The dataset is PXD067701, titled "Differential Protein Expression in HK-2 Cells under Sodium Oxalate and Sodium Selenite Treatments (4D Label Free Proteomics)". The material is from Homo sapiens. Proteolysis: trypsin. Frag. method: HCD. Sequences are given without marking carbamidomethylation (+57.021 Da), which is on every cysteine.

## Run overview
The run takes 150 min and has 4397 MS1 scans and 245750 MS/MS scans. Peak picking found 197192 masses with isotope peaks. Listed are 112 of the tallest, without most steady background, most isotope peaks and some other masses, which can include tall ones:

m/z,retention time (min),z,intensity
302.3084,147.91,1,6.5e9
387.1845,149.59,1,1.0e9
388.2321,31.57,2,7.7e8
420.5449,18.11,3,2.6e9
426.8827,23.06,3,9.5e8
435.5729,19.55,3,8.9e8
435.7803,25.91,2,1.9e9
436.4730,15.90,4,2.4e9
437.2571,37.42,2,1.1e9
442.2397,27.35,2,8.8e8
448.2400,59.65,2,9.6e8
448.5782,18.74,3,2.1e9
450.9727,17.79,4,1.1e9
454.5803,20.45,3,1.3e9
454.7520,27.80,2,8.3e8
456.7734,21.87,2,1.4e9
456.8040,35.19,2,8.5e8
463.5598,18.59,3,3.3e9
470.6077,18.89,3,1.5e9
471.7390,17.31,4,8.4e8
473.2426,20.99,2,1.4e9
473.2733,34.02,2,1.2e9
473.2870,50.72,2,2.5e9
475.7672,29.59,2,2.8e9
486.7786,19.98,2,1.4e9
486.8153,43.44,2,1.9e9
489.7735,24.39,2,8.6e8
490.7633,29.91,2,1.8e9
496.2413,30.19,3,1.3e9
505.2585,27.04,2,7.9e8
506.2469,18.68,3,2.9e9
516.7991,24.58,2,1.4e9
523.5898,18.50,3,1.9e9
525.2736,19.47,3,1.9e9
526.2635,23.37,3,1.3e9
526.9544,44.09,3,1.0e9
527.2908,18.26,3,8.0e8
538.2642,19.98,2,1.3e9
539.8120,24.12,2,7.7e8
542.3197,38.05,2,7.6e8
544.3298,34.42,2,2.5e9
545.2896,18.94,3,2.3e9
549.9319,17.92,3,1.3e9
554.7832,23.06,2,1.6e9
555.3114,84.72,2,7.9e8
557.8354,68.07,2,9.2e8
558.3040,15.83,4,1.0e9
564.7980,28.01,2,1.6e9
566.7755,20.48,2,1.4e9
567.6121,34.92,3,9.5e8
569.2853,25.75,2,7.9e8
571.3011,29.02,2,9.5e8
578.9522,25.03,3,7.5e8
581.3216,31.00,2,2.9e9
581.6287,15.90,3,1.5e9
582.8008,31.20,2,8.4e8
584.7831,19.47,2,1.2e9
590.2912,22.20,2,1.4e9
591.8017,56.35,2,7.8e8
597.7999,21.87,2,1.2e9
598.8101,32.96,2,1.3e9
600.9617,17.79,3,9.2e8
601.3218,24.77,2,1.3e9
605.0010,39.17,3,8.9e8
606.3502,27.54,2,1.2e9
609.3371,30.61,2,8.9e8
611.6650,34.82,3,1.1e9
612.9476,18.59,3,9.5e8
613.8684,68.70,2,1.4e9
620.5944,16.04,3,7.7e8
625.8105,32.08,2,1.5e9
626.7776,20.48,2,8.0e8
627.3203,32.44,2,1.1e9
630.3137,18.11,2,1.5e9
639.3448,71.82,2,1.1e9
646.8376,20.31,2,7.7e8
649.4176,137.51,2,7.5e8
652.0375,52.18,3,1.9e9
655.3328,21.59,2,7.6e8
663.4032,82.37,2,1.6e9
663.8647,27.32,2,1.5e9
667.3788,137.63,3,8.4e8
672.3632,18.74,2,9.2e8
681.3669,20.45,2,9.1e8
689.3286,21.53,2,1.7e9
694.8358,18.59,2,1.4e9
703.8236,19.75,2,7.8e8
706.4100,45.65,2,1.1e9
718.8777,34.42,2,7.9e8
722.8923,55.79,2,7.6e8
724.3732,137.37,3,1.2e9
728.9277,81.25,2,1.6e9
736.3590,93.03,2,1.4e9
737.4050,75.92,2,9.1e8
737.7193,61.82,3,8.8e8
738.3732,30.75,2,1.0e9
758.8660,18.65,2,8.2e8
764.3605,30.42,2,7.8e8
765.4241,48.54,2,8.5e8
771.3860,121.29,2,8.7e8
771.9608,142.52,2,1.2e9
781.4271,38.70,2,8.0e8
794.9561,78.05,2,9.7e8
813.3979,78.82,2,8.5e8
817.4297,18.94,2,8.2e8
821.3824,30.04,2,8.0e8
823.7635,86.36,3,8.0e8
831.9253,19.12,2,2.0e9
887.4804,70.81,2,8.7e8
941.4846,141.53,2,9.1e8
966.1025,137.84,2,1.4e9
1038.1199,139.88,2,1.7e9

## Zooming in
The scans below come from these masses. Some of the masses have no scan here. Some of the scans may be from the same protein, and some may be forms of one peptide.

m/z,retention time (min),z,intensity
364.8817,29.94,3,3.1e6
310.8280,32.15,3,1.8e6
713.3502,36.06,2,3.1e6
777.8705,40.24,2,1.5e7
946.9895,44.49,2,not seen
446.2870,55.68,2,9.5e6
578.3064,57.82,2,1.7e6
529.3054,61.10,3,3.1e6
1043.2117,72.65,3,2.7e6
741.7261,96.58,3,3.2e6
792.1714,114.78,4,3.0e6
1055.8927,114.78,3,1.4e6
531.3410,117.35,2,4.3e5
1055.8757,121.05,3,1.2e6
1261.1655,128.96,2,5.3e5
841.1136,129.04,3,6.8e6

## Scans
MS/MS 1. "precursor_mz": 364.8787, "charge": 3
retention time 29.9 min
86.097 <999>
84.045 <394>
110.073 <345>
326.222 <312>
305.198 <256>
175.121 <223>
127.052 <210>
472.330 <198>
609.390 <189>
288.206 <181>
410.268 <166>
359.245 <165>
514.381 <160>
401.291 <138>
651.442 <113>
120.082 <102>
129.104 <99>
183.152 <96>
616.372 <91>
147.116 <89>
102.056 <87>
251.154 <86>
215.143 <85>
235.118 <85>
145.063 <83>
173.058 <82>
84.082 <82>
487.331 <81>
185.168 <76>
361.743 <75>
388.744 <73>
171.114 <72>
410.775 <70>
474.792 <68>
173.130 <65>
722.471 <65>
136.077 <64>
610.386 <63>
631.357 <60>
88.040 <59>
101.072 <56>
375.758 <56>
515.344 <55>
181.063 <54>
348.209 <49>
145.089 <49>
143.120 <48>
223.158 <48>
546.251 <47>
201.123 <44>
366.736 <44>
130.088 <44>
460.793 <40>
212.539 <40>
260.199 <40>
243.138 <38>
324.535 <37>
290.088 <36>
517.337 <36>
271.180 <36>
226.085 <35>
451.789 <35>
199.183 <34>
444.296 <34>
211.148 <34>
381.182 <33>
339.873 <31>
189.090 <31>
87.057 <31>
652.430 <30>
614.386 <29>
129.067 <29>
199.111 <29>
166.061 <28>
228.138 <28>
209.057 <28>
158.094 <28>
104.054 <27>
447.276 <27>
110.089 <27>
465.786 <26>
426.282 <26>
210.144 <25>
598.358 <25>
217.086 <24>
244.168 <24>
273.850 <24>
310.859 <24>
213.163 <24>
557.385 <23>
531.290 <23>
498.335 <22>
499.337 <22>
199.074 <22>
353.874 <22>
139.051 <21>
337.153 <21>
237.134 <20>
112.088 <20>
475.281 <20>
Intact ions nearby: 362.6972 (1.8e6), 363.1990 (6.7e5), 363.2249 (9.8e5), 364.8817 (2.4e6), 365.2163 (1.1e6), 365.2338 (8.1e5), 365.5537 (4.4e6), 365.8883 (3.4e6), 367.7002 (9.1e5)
Ion assignments:
L/I immonium 86.10
H immonium 110.07
y5 2+ 305.20
y1 175.12
y4 472.33
y5 609.39
y2 288.21
y7 2+ 410.27
y3 359.25
a2 145.06
b2 173.06
y6 2+ 361.74
y6 722.47
D immonium 88.04
internal PLH 348.21
y8 2+ 460.79
y2-NH3 271.18
y8-H2O 2+ 451.79
y1-NH3 158.09
y7 3+ 273.85
R-NH3 immonium 112.09
Best candidate: GDTPLHIAIR
Match confidence: highly likely

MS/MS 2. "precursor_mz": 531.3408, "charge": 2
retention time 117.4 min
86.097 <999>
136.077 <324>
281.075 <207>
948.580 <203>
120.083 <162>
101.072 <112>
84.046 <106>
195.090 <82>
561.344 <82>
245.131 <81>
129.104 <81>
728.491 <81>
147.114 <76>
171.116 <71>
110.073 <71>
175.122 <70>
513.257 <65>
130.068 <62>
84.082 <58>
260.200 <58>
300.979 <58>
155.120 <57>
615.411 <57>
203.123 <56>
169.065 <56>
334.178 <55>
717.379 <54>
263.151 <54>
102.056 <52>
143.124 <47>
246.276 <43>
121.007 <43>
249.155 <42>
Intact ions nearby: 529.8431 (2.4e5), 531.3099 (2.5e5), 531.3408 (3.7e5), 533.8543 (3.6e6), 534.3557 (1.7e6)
Ion assignments:
L/I immonium 86.10
Y immonium 136.08
y8 948.58
E-H2O immonium 84.05
y1-H2O 129.10
y6 728.49
y1 147.11
b2 171.12
K-NH3 immonium 84.08
y2 260.20
y5 615.41
b3 334.18
E immonium 102.06
Best candidate: IGYLELLLK
Match confidence: almost certain

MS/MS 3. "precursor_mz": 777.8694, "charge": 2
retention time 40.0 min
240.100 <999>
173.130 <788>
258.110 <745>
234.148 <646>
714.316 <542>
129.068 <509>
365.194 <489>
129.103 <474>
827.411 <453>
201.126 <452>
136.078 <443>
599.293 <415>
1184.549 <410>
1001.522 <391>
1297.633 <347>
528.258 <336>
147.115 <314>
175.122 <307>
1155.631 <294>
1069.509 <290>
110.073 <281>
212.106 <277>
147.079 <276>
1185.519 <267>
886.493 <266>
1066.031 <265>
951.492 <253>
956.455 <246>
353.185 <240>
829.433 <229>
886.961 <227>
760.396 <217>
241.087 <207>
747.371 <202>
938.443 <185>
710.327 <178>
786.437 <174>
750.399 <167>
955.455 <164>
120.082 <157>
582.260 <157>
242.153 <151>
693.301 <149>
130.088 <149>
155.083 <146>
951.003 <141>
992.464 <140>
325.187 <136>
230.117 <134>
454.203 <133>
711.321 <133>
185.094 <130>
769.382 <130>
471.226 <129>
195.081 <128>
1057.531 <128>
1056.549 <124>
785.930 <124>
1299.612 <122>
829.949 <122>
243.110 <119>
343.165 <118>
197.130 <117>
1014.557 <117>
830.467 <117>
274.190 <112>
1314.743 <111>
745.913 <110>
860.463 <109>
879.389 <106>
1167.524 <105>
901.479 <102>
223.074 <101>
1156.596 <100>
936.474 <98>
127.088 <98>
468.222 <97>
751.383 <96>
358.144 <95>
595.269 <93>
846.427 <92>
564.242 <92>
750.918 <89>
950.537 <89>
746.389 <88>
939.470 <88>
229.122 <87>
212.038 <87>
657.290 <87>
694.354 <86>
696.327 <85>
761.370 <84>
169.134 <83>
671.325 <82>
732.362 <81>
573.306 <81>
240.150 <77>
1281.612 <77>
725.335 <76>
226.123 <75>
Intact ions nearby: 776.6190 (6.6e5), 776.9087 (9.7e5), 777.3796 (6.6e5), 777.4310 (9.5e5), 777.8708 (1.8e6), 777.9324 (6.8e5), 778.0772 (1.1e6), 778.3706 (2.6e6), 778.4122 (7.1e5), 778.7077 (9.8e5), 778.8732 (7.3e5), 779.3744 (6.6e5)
Ion assignments:
b2-H2O 240.10
b2 258.11
y2 234.15
y6 714.32
y3 365.19
y1-H2O 129.10
y7 827.41
Y immonium 136.08
y5 599.29
y10 1184.55
y11 1297.63
y4 528.26
y1 147.12
y9 1069.51
b8 956.46
b3-H2O 353.19
b2-NH3 241.09
y8-NH3 938.44
b6-H2O 710.33
y8 955.46
b5-H2O 582.26
y1-NH3 130.09
a2 230.12
internal QLDN 471.23
internal LDN 343.17
y10-NH3 1167.52
b4-H2O 468.22
Best candidate: EQLDNQLDAYMSK
Match confidence: almost certain

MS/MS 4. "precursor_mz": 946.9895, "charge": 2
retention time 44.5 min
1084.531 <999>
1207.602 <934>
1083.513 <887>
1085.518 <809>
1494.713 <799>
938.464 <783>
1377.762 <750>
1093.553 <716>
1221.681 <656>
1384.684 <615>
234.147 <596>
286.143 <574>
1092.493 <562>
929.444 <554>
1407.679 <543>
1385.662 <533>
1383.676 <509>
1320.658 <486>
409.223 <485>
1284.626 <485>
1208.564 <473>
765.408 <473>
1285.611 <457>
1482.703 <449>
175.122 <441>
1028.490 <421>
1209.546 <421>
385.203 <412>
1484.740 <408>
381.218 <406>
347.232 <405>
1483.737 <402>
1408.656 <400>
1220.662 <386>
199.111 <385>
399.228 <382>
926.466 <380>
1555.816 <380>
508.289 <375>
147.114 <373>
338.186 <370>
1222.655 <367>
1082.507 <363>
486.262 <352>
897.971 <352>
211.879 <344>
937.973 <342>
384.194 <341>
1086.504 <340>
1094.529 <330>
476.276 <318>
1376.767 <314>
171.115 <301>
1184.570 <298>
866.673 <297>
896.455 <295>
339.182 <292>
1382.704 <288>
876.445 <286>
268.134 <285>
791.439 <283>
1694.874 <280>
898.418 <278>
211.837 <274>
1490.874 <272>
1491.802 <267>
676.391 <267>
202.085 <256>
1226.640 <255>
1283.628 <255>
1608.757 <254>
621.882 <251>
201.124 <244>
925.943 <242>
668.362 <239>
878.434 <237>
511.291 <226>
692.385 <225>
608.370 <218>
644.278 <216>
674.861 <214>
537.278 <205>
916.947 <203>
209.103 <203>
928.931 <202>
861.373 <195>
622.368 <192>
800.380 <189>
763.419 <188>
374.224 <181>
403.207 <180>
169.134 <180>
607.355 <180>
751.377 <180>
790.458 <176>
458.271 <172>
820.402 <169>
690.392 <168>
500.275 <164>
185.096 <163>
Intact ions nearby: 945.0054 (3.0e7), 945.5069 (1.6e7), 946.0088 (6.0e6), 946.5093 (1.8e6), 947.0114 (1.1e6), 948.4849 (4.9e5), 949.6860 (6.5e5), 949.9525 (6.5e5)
Ion assignments:
y11 1207.60
y14 1494.71
prec-NH3 2+ 938.46
y10 1093.55
y2 234.15
b3 286.14
y13 1407.68
y12 1320.66
b4-H2O 381.22
y3 347.23
b2 199.11
b4 399.23
y1 147.11
b5 486.26
prec-H2O 2+ 937.97
y4 476.28
a2 171.12
y17 2+ 896.46
b3-H2O 268.13
y16 1694.87
y6 676.39
b7-H2O 668.36
y8 878.43
y7 763.42
y4-H2O 458.27
Best candidate: TPSLSSLNSQDSSIEISK
Match confidence: almost certain

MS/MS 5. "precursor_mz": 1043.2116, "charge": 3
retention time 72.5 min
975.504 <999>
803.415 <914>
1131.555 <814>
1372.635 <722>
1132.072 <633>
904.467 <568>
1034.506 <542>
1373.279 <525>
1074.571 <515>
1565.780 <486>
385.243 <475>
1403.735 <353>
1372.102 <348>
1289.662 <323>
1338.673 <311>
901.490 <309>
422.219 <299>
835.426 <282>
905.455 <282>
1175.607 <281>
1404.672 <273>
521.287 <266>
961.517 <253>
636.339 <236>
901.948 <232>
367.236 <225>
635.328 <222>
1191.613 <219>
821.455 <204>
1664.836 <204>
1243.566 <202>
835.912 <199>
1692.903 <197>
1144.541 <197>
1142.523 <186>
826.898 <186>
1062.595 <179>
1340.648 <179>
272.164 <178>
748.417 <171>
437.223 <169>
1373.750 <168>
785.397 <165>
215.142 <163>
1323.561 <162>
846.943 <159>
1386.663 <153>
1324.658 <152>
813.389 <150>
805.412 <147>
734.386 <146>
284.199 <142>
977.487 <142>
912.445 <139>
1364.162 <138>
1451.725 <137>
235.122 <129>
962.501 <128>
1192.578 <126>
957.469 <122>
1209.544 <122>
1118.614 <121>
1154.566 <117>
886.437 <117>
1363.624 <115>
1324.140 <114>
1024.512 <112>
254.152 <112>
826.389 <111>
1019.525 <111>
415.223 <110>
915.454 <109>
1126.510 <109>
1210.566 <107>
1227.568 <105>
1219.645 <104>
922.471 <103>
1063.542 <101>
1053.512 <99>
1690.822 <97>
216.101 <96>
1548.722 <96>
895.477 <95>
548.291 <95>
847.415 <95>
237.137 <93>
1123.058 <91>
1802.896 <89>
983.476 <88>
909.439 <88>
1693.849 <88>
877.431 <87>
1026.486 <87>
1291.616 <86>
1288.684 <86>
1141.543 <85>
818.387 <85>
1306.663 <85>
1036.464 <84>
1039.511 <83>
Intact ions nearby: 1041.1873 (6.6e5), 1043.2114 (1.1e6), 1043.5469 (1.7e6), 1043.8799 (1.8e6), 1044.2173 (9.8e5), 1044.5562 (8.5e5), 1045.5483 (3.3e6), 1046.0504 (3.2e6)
Ion assignments:
y9 975.50
y7 803.42
y8 904.47
y10 1074.57
b4 385.24
y12 1289.66
b10-NH3 901.49
y11 1175.61
y12-H2O 2+ 636.34
b4-H2O 367.24
y5 635.33
b9 821.46
internal GIT 272.16
y7-H2O 785.40
y13-NH3 1386.66
b3 284.20
y9-H2O 957.47
b12 1118.61
y8-H2O 886.44
internal GIT-H2O 254.15
b13 1219.65
y16 1690.82
y4 548.29
b14-H2O 1288.68
Best candidate: LGITPPGNAPTVTSMSSINNTVATPASYHTK
Match confidence: highly likely
Another precursor seems to contribute: NAVHVNLFETPVEAQYVR [z=2] - b4 422.22, b5 521.29, b7 748.42, y8 961.52, y10 1191.61, y11 1338.67

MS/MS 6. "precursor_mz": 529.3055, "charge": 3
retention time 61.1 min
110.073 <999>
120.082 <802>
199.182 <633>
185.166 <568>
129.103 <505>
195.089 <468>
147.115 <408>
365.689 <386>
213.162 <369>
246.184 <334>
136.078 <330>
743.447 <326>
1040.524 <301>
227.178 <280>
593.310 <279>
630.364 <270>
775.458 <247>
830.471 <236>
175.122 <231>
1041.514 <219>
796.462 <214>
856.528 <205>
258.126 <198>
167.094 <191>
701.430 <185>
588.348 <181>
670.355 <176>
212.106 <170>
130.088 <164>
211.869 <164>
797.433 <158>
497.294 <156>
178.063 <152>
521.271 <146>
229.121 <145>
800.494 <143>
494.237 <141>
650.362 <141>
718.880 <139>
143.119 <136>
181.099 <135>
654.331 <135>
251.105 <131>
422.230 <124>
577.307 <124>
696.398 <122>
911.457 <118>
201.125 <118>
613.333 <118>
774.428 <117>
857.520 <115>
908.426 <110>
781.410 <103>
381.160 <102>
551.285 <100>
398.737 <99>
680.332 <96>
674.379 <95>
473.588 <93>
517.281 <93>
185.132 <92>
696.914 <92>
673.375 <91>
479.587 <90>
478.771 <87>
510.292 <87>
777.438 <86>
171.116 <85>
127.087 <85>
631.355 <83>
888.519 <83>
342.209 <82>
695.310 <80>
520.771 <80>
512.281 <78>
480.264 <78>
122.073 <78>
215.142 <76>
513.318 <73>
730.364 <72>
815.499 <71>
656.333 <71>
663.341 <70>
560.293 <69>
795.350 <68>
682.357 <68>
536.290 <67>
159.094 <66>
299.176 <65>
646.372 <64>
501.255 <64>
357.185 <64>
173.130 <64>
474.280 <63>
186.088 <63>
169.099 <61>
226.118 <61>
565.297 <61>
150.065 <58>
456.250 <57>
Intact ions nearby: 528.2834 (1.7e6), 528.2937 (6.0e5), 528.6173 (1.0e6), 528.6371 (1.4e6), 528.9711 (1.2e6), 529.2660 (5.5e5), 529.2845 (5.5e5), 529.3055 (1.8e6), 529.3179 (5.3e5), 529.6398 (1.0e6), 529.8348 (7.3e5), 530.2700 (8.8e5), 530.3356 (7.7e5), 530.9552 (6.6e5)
Ion assignments:
H immonium 110.07
y1-H2O 129.10
b2 195.09
y1 147.12
b7 2+ 365.69
y7 743.45
b6 593.31
y6 630.36
y8 856.53
a2 167.09
y1-NH3 130.09
y9 2+ 497.29
b5 494.24
b8 2+ 422.23
y13 2+ 696.40
y2-NH3 201.13
y6-NH3 613.33
b4 381.16
y5 517.28
b9 2+ 478.77
y14 3+ 510.29
b7 730.36
Best candidate: GHADIVHLLLQNGAK
Match confidence: almost certain

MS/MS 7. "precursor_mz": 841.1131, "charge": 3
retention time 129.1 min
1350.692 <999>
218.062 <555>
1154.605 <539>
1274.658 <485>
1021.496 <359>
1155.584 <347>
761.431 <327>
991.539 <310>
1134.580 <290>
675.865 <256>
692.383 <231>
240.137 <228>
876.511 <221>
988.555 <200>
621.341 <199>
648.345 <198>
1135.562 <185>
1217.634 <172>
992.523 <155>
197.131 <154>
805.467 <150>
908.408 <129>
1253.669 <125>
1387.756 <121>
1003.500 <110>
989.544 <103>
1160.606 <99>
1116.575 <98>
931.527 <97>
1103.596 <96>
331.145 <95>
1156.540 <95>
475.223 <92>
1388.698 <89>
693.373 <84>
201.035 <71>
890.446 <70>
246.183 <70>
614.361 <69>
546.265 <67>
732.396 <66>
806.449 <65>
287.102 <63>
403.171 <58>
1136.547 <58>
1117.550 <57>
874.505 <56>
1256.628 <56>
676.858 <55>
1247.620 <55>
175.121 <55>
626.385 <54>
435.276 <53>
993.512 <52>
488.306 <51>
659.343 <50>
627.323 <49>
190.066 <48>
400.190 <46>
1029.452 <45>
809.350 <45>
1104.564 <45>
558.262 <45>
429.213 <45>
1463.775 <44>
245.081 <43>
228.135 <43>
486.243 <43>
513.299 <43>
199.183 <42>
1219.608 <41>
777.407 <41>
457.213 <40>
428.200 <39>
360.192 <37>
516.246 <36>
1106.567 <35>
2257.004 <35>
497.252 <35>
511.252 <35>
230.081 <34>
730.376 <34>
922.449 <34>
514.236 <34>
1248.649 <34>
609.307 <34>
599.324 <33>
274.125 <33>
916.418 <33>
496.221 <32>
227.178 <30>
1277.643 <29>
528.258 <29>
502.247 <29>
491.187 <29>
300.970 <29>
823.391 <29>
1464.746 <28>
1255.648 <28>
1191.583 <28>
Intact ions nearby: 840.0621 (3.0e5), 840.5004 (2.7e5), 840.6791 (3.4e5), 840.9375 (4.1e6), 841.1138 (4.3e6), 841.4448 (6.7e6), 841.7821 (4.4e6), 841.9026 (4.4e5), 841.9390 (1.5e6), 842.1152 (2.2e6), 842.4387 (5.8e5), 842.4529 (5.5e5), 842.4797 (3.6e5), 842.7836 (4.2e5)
Ion assignments:
y13 1274.66
b9 1021.50
y6 761.43
b10 1134.58
y9 988.56
y5 648.35
y12 1217.63
b8 908.41
y14 1387.76
b9-H2O 1003.50
y11 1160.61
b10-H2O 1116.58
y8 931.53
y10 1103.60
y2 246.18
internal GGGD 287.10
internal LCE 403.17
b10-NH3 1117.55
y7 874.51
y13-H2O 1256.63
y4 488.31
b7 809.35
b2 245.08
internal LGG 228.14
b9 2+ 511.25
internal GGD 230.08
y12 2+ 609.31
b9-H2O 2+ 502.25
b4-H2O 491.19
Best candidate: EDYTGKDVLILGGGDGGILCEIVK
Match confidence: almost certain

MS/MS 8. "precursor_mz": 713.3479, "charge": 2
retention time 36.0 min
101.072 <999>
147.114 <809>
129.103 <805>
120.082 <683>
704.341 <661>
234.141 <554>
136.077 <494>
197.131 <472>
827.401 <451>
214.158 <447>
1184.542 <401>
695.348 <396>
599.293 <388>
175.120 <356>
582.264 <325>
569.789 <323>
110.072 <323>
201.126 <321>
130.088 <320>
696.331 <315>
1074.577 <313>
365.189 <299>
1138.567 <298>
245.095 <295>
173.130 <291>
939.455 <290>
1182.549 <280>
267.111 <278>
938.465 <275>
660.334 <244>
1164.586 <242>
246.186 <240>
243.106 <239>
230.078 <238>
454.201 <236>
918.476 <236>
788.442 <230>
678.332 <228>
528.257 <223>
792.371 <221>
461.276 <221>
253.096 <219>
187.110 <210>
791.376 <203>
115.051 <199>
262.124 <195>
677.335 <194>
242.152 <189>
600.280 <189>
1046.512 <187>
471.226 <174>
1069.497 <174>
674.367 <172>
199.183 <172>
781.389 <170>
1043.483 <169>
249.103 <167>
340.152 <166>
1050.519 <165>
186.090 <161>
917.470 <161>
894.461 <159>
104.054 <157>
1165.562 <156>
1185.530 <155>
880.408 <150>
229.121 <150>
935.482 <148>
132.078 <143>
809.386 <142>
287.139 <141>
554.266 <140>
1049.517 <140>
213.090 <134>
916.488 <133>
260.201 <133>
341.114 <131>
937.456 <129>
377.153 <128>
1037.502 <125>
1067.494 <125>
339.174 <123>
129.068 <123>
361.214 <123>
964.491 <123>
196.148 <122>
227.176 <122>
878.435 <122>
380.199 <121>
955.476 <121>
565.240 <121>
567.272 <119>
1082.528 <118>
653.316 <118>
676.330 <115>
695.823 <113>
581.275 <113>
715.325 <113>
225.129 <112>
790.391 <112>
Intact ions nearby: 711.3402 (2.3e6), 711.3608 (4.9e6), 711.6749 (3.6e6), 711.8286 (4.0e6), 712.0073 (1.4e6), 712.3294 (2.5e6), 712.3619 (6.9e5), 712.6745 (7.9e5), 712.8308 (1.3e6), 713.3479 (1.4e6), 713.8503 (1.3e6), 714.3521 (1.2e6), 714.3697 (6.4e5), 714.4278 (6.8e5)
Against scan 3, this peptide measures about 129.04 Da lighter. Recurring here: scan 3's y1, y3, y4, y5, y8, y9 and y10. Moved by the same mass: that scan's b8 to 827.40 (b7 here).
Ion assignments:
a1 101.07
y1 147.11
y1-H2O 129.10
prec-H2O 2+ 704.34
Y immonium 136.08
b7 827.40
a2 214.16
y10 1184.54
b6-NH3 695.35
y5 599.29
y5-NH3 582.26
y1-NH3 130.09
y3 365.19
b4-NH3 454.20
y4 528.26
b2 242.15
b4 471.23
y9 1069.50
b9-H2O 1043.48
b3-NH3 340.15
M immonium 104.05
b7-H2O 809.39
y8-H2O 937.46
b3-H2O 339.17
y8 955.48
b5-H2O 581.28
b2-NH3 225.13
Best candidate: QLDNQLDAYMSK
Match confidence: almost certain

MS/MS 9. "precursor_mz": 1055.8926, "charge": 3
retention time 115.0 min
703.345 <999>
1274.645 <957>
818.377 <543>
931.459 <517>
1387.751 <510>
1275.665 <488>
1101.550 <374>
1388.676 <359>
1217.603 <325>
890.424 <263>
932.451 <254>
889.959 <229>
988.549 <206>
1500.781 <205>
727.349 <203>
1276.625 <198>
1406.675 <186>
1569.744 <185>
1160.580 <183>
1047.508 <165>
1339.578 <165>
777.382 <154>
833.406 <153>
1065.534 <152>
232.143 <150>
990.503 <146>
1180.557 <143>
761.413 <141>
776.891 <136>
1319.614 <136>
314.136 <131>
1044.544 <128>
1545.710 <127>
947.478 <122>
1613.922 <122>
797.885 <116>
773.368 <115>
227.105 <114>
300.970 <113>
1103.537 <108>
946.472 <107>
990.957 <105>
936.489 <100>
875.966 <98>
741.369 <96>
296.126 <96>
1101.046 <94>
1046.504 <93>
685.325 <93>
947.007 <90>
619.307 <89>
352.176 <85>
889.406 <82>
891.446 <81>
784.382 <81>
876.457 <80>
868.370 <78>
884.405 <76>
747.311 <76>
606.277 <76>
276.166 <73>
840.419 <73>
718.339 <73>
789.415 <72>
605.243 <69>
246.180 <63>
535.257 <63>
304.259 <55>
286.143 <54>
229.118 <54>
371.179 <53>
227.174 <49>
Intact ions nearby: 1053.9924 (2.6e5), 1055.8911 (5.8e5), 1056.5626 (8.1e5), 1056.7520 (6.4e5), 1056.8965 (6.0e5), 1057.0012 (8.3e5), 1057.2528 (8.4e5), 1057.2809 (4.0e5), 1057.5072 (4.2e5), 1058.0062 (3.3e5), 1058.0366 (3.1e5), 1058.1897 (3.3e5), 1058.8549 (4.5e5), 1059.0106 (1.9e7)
Against scan 7, the neutral mass is about 644.34 Da heavier. Shared peaks include scan 7's y2, y6, y9, y11, y13 and y14. Moved by the same mass, divided by the ion's charge: that scan's b2 to 889.41 (b9 here), b9 2+ to 833.41 (b16 2+ here).
Ion assignments:
y13 1274.65
y14 1387.75
y12 1217.60
b17 2+ 889.96
y9 988.55
y15 1500.78
b14 2+ 727.35
y11 1160.58
b16 2+ 833.41
y6 761.41
y16 1613.92
b9 889.41
b14-H2O 2+ 718.34
y2 246.18
Best candidate: AIMGSGKEDYTGKDVLILGGGDGGILCEIVK
Match confidence: highly likely

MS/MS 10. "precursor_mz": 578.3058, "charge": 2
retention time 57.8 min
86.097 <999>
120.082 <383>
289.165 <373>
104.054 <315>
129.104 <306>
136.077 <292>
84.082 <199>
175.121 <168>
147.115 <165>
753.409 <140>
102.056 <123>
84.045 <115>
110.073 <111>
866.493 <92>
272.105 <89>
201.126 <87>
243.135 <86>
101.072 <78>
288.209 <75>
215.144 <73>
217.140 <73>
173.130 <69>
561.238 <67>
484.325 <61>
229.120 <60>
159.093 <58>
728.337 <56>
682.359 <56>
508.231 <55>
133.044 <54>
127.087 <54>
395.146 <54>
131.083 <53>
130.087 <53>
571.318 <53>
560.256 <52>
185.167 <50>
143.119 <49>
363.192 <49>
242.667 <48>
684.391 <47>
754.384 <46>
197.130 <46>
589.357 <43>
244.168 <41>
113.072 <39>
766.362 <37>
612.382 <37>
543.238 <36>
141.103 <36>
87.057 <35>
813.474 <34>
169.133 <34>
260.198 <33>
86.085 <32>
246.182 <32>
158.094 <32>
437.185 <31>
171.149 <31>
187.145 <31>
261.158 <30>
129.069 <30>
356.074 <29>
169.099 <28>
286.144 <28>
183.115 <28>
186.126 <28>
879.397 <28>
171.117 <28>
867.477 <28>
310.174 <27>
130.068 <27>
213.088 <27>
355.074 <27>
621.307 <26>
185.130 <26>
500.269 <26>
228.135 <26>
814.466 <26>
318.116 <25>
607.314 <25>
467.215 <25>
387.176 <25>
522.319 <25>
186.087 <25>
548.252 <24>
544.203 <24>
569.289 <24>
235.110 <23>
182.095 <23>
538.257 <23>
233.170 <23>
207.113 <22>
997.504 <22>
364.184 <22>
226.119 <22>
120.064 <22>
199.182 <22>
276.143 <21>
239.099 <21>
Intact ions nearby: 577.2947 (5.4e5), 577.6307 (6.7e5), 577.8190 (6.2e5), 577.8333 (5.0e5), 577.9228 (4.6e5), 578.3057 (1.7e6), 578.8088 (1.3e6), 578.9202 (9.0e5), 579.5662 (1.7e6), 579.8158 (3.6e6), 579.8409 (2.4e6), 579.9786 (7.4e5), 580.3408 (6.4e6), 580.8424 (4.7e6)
Ion assignments:
L/I immonium 86.10
M immonium 104.05
y1-H2O 129.10
Y immonium 136.08
K-NH3 immonium 84.08
y1 147.12
y6 753.41
y7 866.49
b3-H2O 272.11
y5 682.36
C(cam) immonium 133.04
a2 131.08
y1-NH3 130.09
y2 246.18
internal CYL 437.19
y4 522.32
prec-H2O 2+ 569.29
y8 997.50
Best candidate: GTMLACYLVK
Match confidence: more likely than not

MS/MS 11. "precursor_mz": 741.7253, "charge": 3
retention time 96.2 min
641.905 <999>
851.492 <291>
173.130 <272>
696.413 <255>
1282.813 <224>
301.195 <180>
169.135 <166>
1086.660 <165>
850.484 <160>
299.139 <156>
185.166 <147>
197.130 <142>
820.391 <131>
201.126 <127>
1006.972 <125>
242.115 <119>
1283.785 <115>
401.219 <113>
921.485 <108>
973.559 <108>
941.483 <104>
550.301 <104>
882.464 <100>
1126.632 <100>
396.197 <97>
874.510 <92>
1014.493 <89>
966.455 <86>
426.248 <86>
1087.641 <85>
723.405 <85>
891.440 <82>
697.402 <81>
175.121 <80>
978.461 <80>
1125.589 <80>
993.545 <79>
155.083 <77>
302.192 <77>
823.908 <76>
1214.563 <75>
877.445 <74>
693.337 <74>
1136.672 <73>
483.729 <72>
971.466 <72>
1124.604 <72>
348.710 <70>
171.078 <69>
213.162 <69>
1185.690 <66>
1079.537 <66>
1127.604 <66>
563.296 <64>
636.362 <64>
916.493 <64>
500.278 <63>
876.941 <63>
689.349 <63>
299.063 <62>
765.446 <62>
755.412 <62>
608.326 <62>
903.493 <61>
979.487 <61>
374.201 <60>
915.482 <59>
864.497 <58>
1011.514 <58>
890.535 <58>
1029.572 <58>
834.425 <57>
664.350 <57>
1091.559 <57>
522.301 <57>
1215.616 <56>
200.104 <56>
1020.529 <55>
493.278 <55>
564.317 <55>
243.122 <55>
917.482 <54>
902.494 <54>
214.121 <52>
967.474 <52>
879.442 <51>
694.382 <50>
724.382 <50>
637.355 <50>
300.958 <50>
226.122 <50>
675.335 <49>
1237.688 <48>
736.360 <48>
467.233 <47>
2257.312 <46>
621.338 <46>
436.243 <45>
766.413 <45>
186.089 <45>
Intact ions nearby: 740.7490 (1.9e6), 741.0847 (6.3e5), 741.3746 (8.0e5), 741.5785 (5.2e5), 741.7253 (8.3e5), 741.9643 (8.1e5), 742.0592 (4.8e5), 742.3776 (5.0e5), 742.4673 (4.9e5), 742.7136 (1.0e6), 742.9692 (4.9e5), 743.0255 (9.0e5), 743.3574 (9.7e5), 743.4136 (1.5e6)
Ion assignments:
a2 173.13
y6 696.41
b2 201.13
y3 401.22
y8 882.46
y1 175.12
y6 2+ 348.71
y9 1011.51
y13-NH3 2+ 675.34
Best candidate: SLPYLPADIGNAEGEPVVPER
Match confidence: highly likely

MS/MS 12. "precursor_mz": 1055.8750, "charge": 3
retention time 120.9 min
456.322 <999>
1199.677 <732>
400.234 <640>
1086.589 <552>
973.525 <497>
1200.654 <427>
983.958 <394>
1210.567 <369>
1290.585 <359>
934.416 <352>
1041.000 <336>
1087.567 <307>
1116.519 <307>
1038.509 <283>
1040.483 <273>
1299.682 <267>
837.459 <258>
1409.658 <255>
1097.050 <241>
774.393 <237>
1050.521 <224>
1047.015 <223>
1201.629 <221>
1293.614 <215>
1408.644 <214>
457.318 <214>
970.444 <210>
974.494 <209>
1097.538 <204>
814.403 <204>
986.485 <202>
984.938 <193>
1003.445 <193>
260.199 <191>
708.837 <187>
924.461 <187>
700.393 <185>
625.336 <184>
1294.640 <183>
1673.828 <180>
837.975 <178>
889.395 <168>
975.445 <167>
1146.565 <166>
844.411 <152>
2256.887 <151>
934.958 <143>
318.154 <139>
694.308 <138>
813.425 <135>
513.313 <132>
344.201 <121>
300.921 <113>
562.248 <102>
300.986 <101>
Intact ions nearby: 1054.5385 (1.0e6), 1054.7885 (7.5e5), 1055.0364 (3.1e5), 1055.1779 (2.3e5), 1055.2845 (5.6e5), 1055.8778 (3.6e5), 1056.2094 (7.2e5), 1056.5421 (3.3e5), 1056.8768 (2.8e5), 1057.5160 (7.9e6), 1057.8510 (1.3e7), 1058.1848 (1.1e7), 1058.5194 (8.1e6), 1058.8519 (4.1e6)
Ion assignments:
y4 456.32
y10 1199.68
y9 1086.59
b17 2+ 983.96
b21-NH3 2+ 1210.57
b22-NH3 2+ 1290.59
b16 2+ 934.42
b10 1116.52
b18 2+ 1040.48
b19 2+ 1097.05
b7 774.39
b9 1003.45
y2 260.20
b13 2+ 708.84
y15-NH3 2+ 924.46
b8 889.40
b17-NH3 2+ 975.45
Best candidate: KTCGDVLDNLKGDCYQVLIEDCIPVLK
Match confidence: highly likely

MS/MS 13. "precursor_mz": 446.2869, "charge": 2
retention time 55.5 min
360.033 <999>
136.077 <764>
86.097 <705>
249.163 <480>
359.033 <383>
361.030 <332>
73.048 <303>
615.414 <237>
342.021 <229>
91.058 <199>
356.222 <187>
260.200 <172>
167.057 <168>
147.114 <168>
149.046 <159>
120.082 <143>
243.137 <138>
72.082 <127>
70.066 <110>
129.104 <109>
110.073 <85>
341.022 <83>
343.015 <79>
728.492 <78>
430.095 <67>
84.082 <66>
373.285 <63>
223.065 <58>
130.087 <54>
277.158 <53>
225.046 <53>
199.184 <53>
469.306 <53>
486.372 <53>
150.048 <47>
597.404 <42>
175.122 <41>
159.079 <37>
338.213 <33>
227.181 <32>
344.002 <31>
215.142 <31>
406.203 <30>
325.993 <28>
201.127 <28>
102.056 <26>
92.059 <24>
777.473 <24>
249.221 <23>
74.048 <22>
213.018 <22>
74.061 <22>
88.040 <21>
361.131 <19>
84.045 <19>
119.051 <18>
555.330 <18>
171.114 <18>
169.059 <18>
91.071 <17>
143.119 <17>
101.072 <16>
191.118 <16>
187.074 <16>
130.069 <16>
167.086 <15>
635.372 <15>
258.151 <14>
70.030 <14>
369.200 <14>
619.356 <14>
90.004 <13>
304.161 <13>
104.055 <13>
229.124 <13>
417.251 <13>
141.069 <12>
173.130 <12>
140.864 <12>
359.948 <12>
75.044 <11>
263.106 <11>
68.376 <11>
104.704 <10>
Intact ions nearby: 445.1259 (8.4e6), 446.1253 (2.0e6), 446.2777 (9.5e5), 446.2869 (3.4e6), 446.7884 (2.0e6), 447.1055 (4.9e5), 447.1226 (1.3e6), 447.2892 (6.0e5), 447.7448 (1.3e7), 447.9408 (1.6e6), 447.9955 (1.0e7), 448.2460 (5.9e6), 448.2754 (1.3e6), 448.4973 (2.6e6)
Against scan 2, the neutral mass is about 170.11 Da lighter. The peaks in common include scan 2's y1, y2 and y5.
Ion assignments:
Y immonium 136.08
L/I immonium 86.10
a2 249.16
y5 615.41
internal LEL 356.22
y2 260.20
y1 147.11
y1-H2O 129.10
K-NH3 immonium 84.08
y3 373.29
y1-NH3 130.09
b2 277.16
internal LELL 469.31
y4 486.37
y5-H2O 597.40
internal LEL-H2O 338.21
b3 406.20
E immonium 102.06
E-H2O immonium 84.05
Best candidate: YLELLLK
Match confidence: highly likely

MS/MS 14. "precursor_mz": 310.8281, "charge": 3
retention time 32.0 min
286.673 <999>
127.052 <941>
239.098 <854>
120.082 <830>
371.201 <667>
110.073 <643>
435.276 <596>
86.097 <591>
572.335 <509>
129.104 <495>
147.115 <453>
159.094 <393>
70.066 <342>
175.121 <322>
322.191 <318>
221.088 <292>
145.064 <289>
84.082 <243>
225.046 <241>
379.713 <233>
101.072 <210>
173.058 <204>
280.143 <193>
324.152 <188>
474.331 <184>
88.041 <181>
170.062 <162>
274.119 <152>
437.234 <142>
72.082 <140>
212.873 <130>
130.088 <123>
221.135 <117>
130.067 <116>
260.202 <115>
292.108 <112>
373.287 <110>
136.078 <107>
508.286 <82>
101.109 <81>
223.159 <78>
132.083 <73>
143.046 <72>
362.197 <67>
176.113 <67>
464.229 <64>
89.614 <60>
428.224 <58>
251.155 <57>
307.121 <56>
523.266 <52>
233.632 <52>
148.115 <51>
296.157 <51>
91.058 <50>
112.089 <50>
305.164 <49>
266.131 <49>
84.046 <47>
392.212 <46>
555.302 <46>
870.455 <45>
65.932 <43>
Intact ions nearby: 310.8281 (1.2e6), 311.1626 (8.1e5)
Ion assignments:
y4 2+ 286.67
F immonium 120.08
y5-NH3 2+ 371.20
H immonium 110.07
y3 435.28
L/I immonium 86.10
y4 572.34
W immonium 159.09
y1 175.12
y2 322.19
a2 145.06
y5 2+ 379.71
b2 173.06
internal WH 324.15
D immonium 88.04
internal WHL 437.23
internal HL-CO 223.16
y6-H2O 2+ 428.22
internal HL 251.16
R-NH3 immonium 112.09
y2-NH3 305.16
Best candidate: GDWHLFR
Match confidence: almost certain

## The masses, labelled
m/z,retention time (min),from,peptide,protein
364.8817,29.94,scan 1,GDTPLHIAIR,KIDINS220
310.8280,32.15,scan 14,GDWHLFR,KIDINS220
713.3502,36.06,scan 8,QLDNQLDAYMSK,CHTOP
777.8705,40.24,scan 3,EQLDNQLDAYMSK,CHTOP
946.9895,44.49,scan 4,TPSLSSLNSQDSSIEISK,KIDINS220
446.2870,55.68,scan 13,YLELLLK,KIDINS220
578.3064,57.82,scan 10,GTMLACYLVK (uncertain),"DUSP23, if the peptide is right"
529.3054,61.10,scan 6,GHADIVHLLLQNGAK,KIDINS220
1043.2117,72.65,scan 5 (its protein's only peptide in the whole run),LGITPPGNAPTVTSMSSINNTVATPASYHTK,VAPA (rests on one peptide)
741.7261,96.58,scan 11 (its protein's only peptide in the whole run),SLPYLPADIGNAEGEPVVPER,GDAP2 (rests on one peptide)
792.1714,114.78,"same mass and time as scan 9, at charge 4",AIMGSGKEDYTGKDVLILGGGDGGILCEIVK,SMS
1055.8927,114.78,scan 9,AIMGSGKEDYTGKDVLILGGGDGGILCEIVK,SMS
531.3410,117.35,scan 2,IGYLELLLK,KIDINS220
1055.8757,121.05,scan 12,KTCGDVLDNLKGDCYQVLIEDCIPVLK,SMS
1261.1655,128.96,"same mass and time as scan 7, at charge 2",EDYTGKDVLILGGGDGGILCEIVK,SMS
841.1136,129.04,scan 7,EDYTGKDVLILGGGDGGILCEIVK,SMS

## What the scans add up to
- Scans 1, 2, 4, 6, 13 and 14: 6 peptides of Kinase D-interacting substrate of 220 kDa (KIDINS220, Q9ULH0). These scans cover residues 148-162, 368-377, 568-576, 1264-1270 and 1357-1374 of its 1771 residues.
- Scans 3 and 8: 2 peptides of Chromatin target of PRMT1 protein (CHTOP, Q9Y3Y2). These scans cover residues 214-226 of its 248 residues.
- Scans 7, 9 and 12: 3 peptides of Spermine synthase (SMS, P52788). These scans cover residues 180-210 and 235-261 of its 366 residues.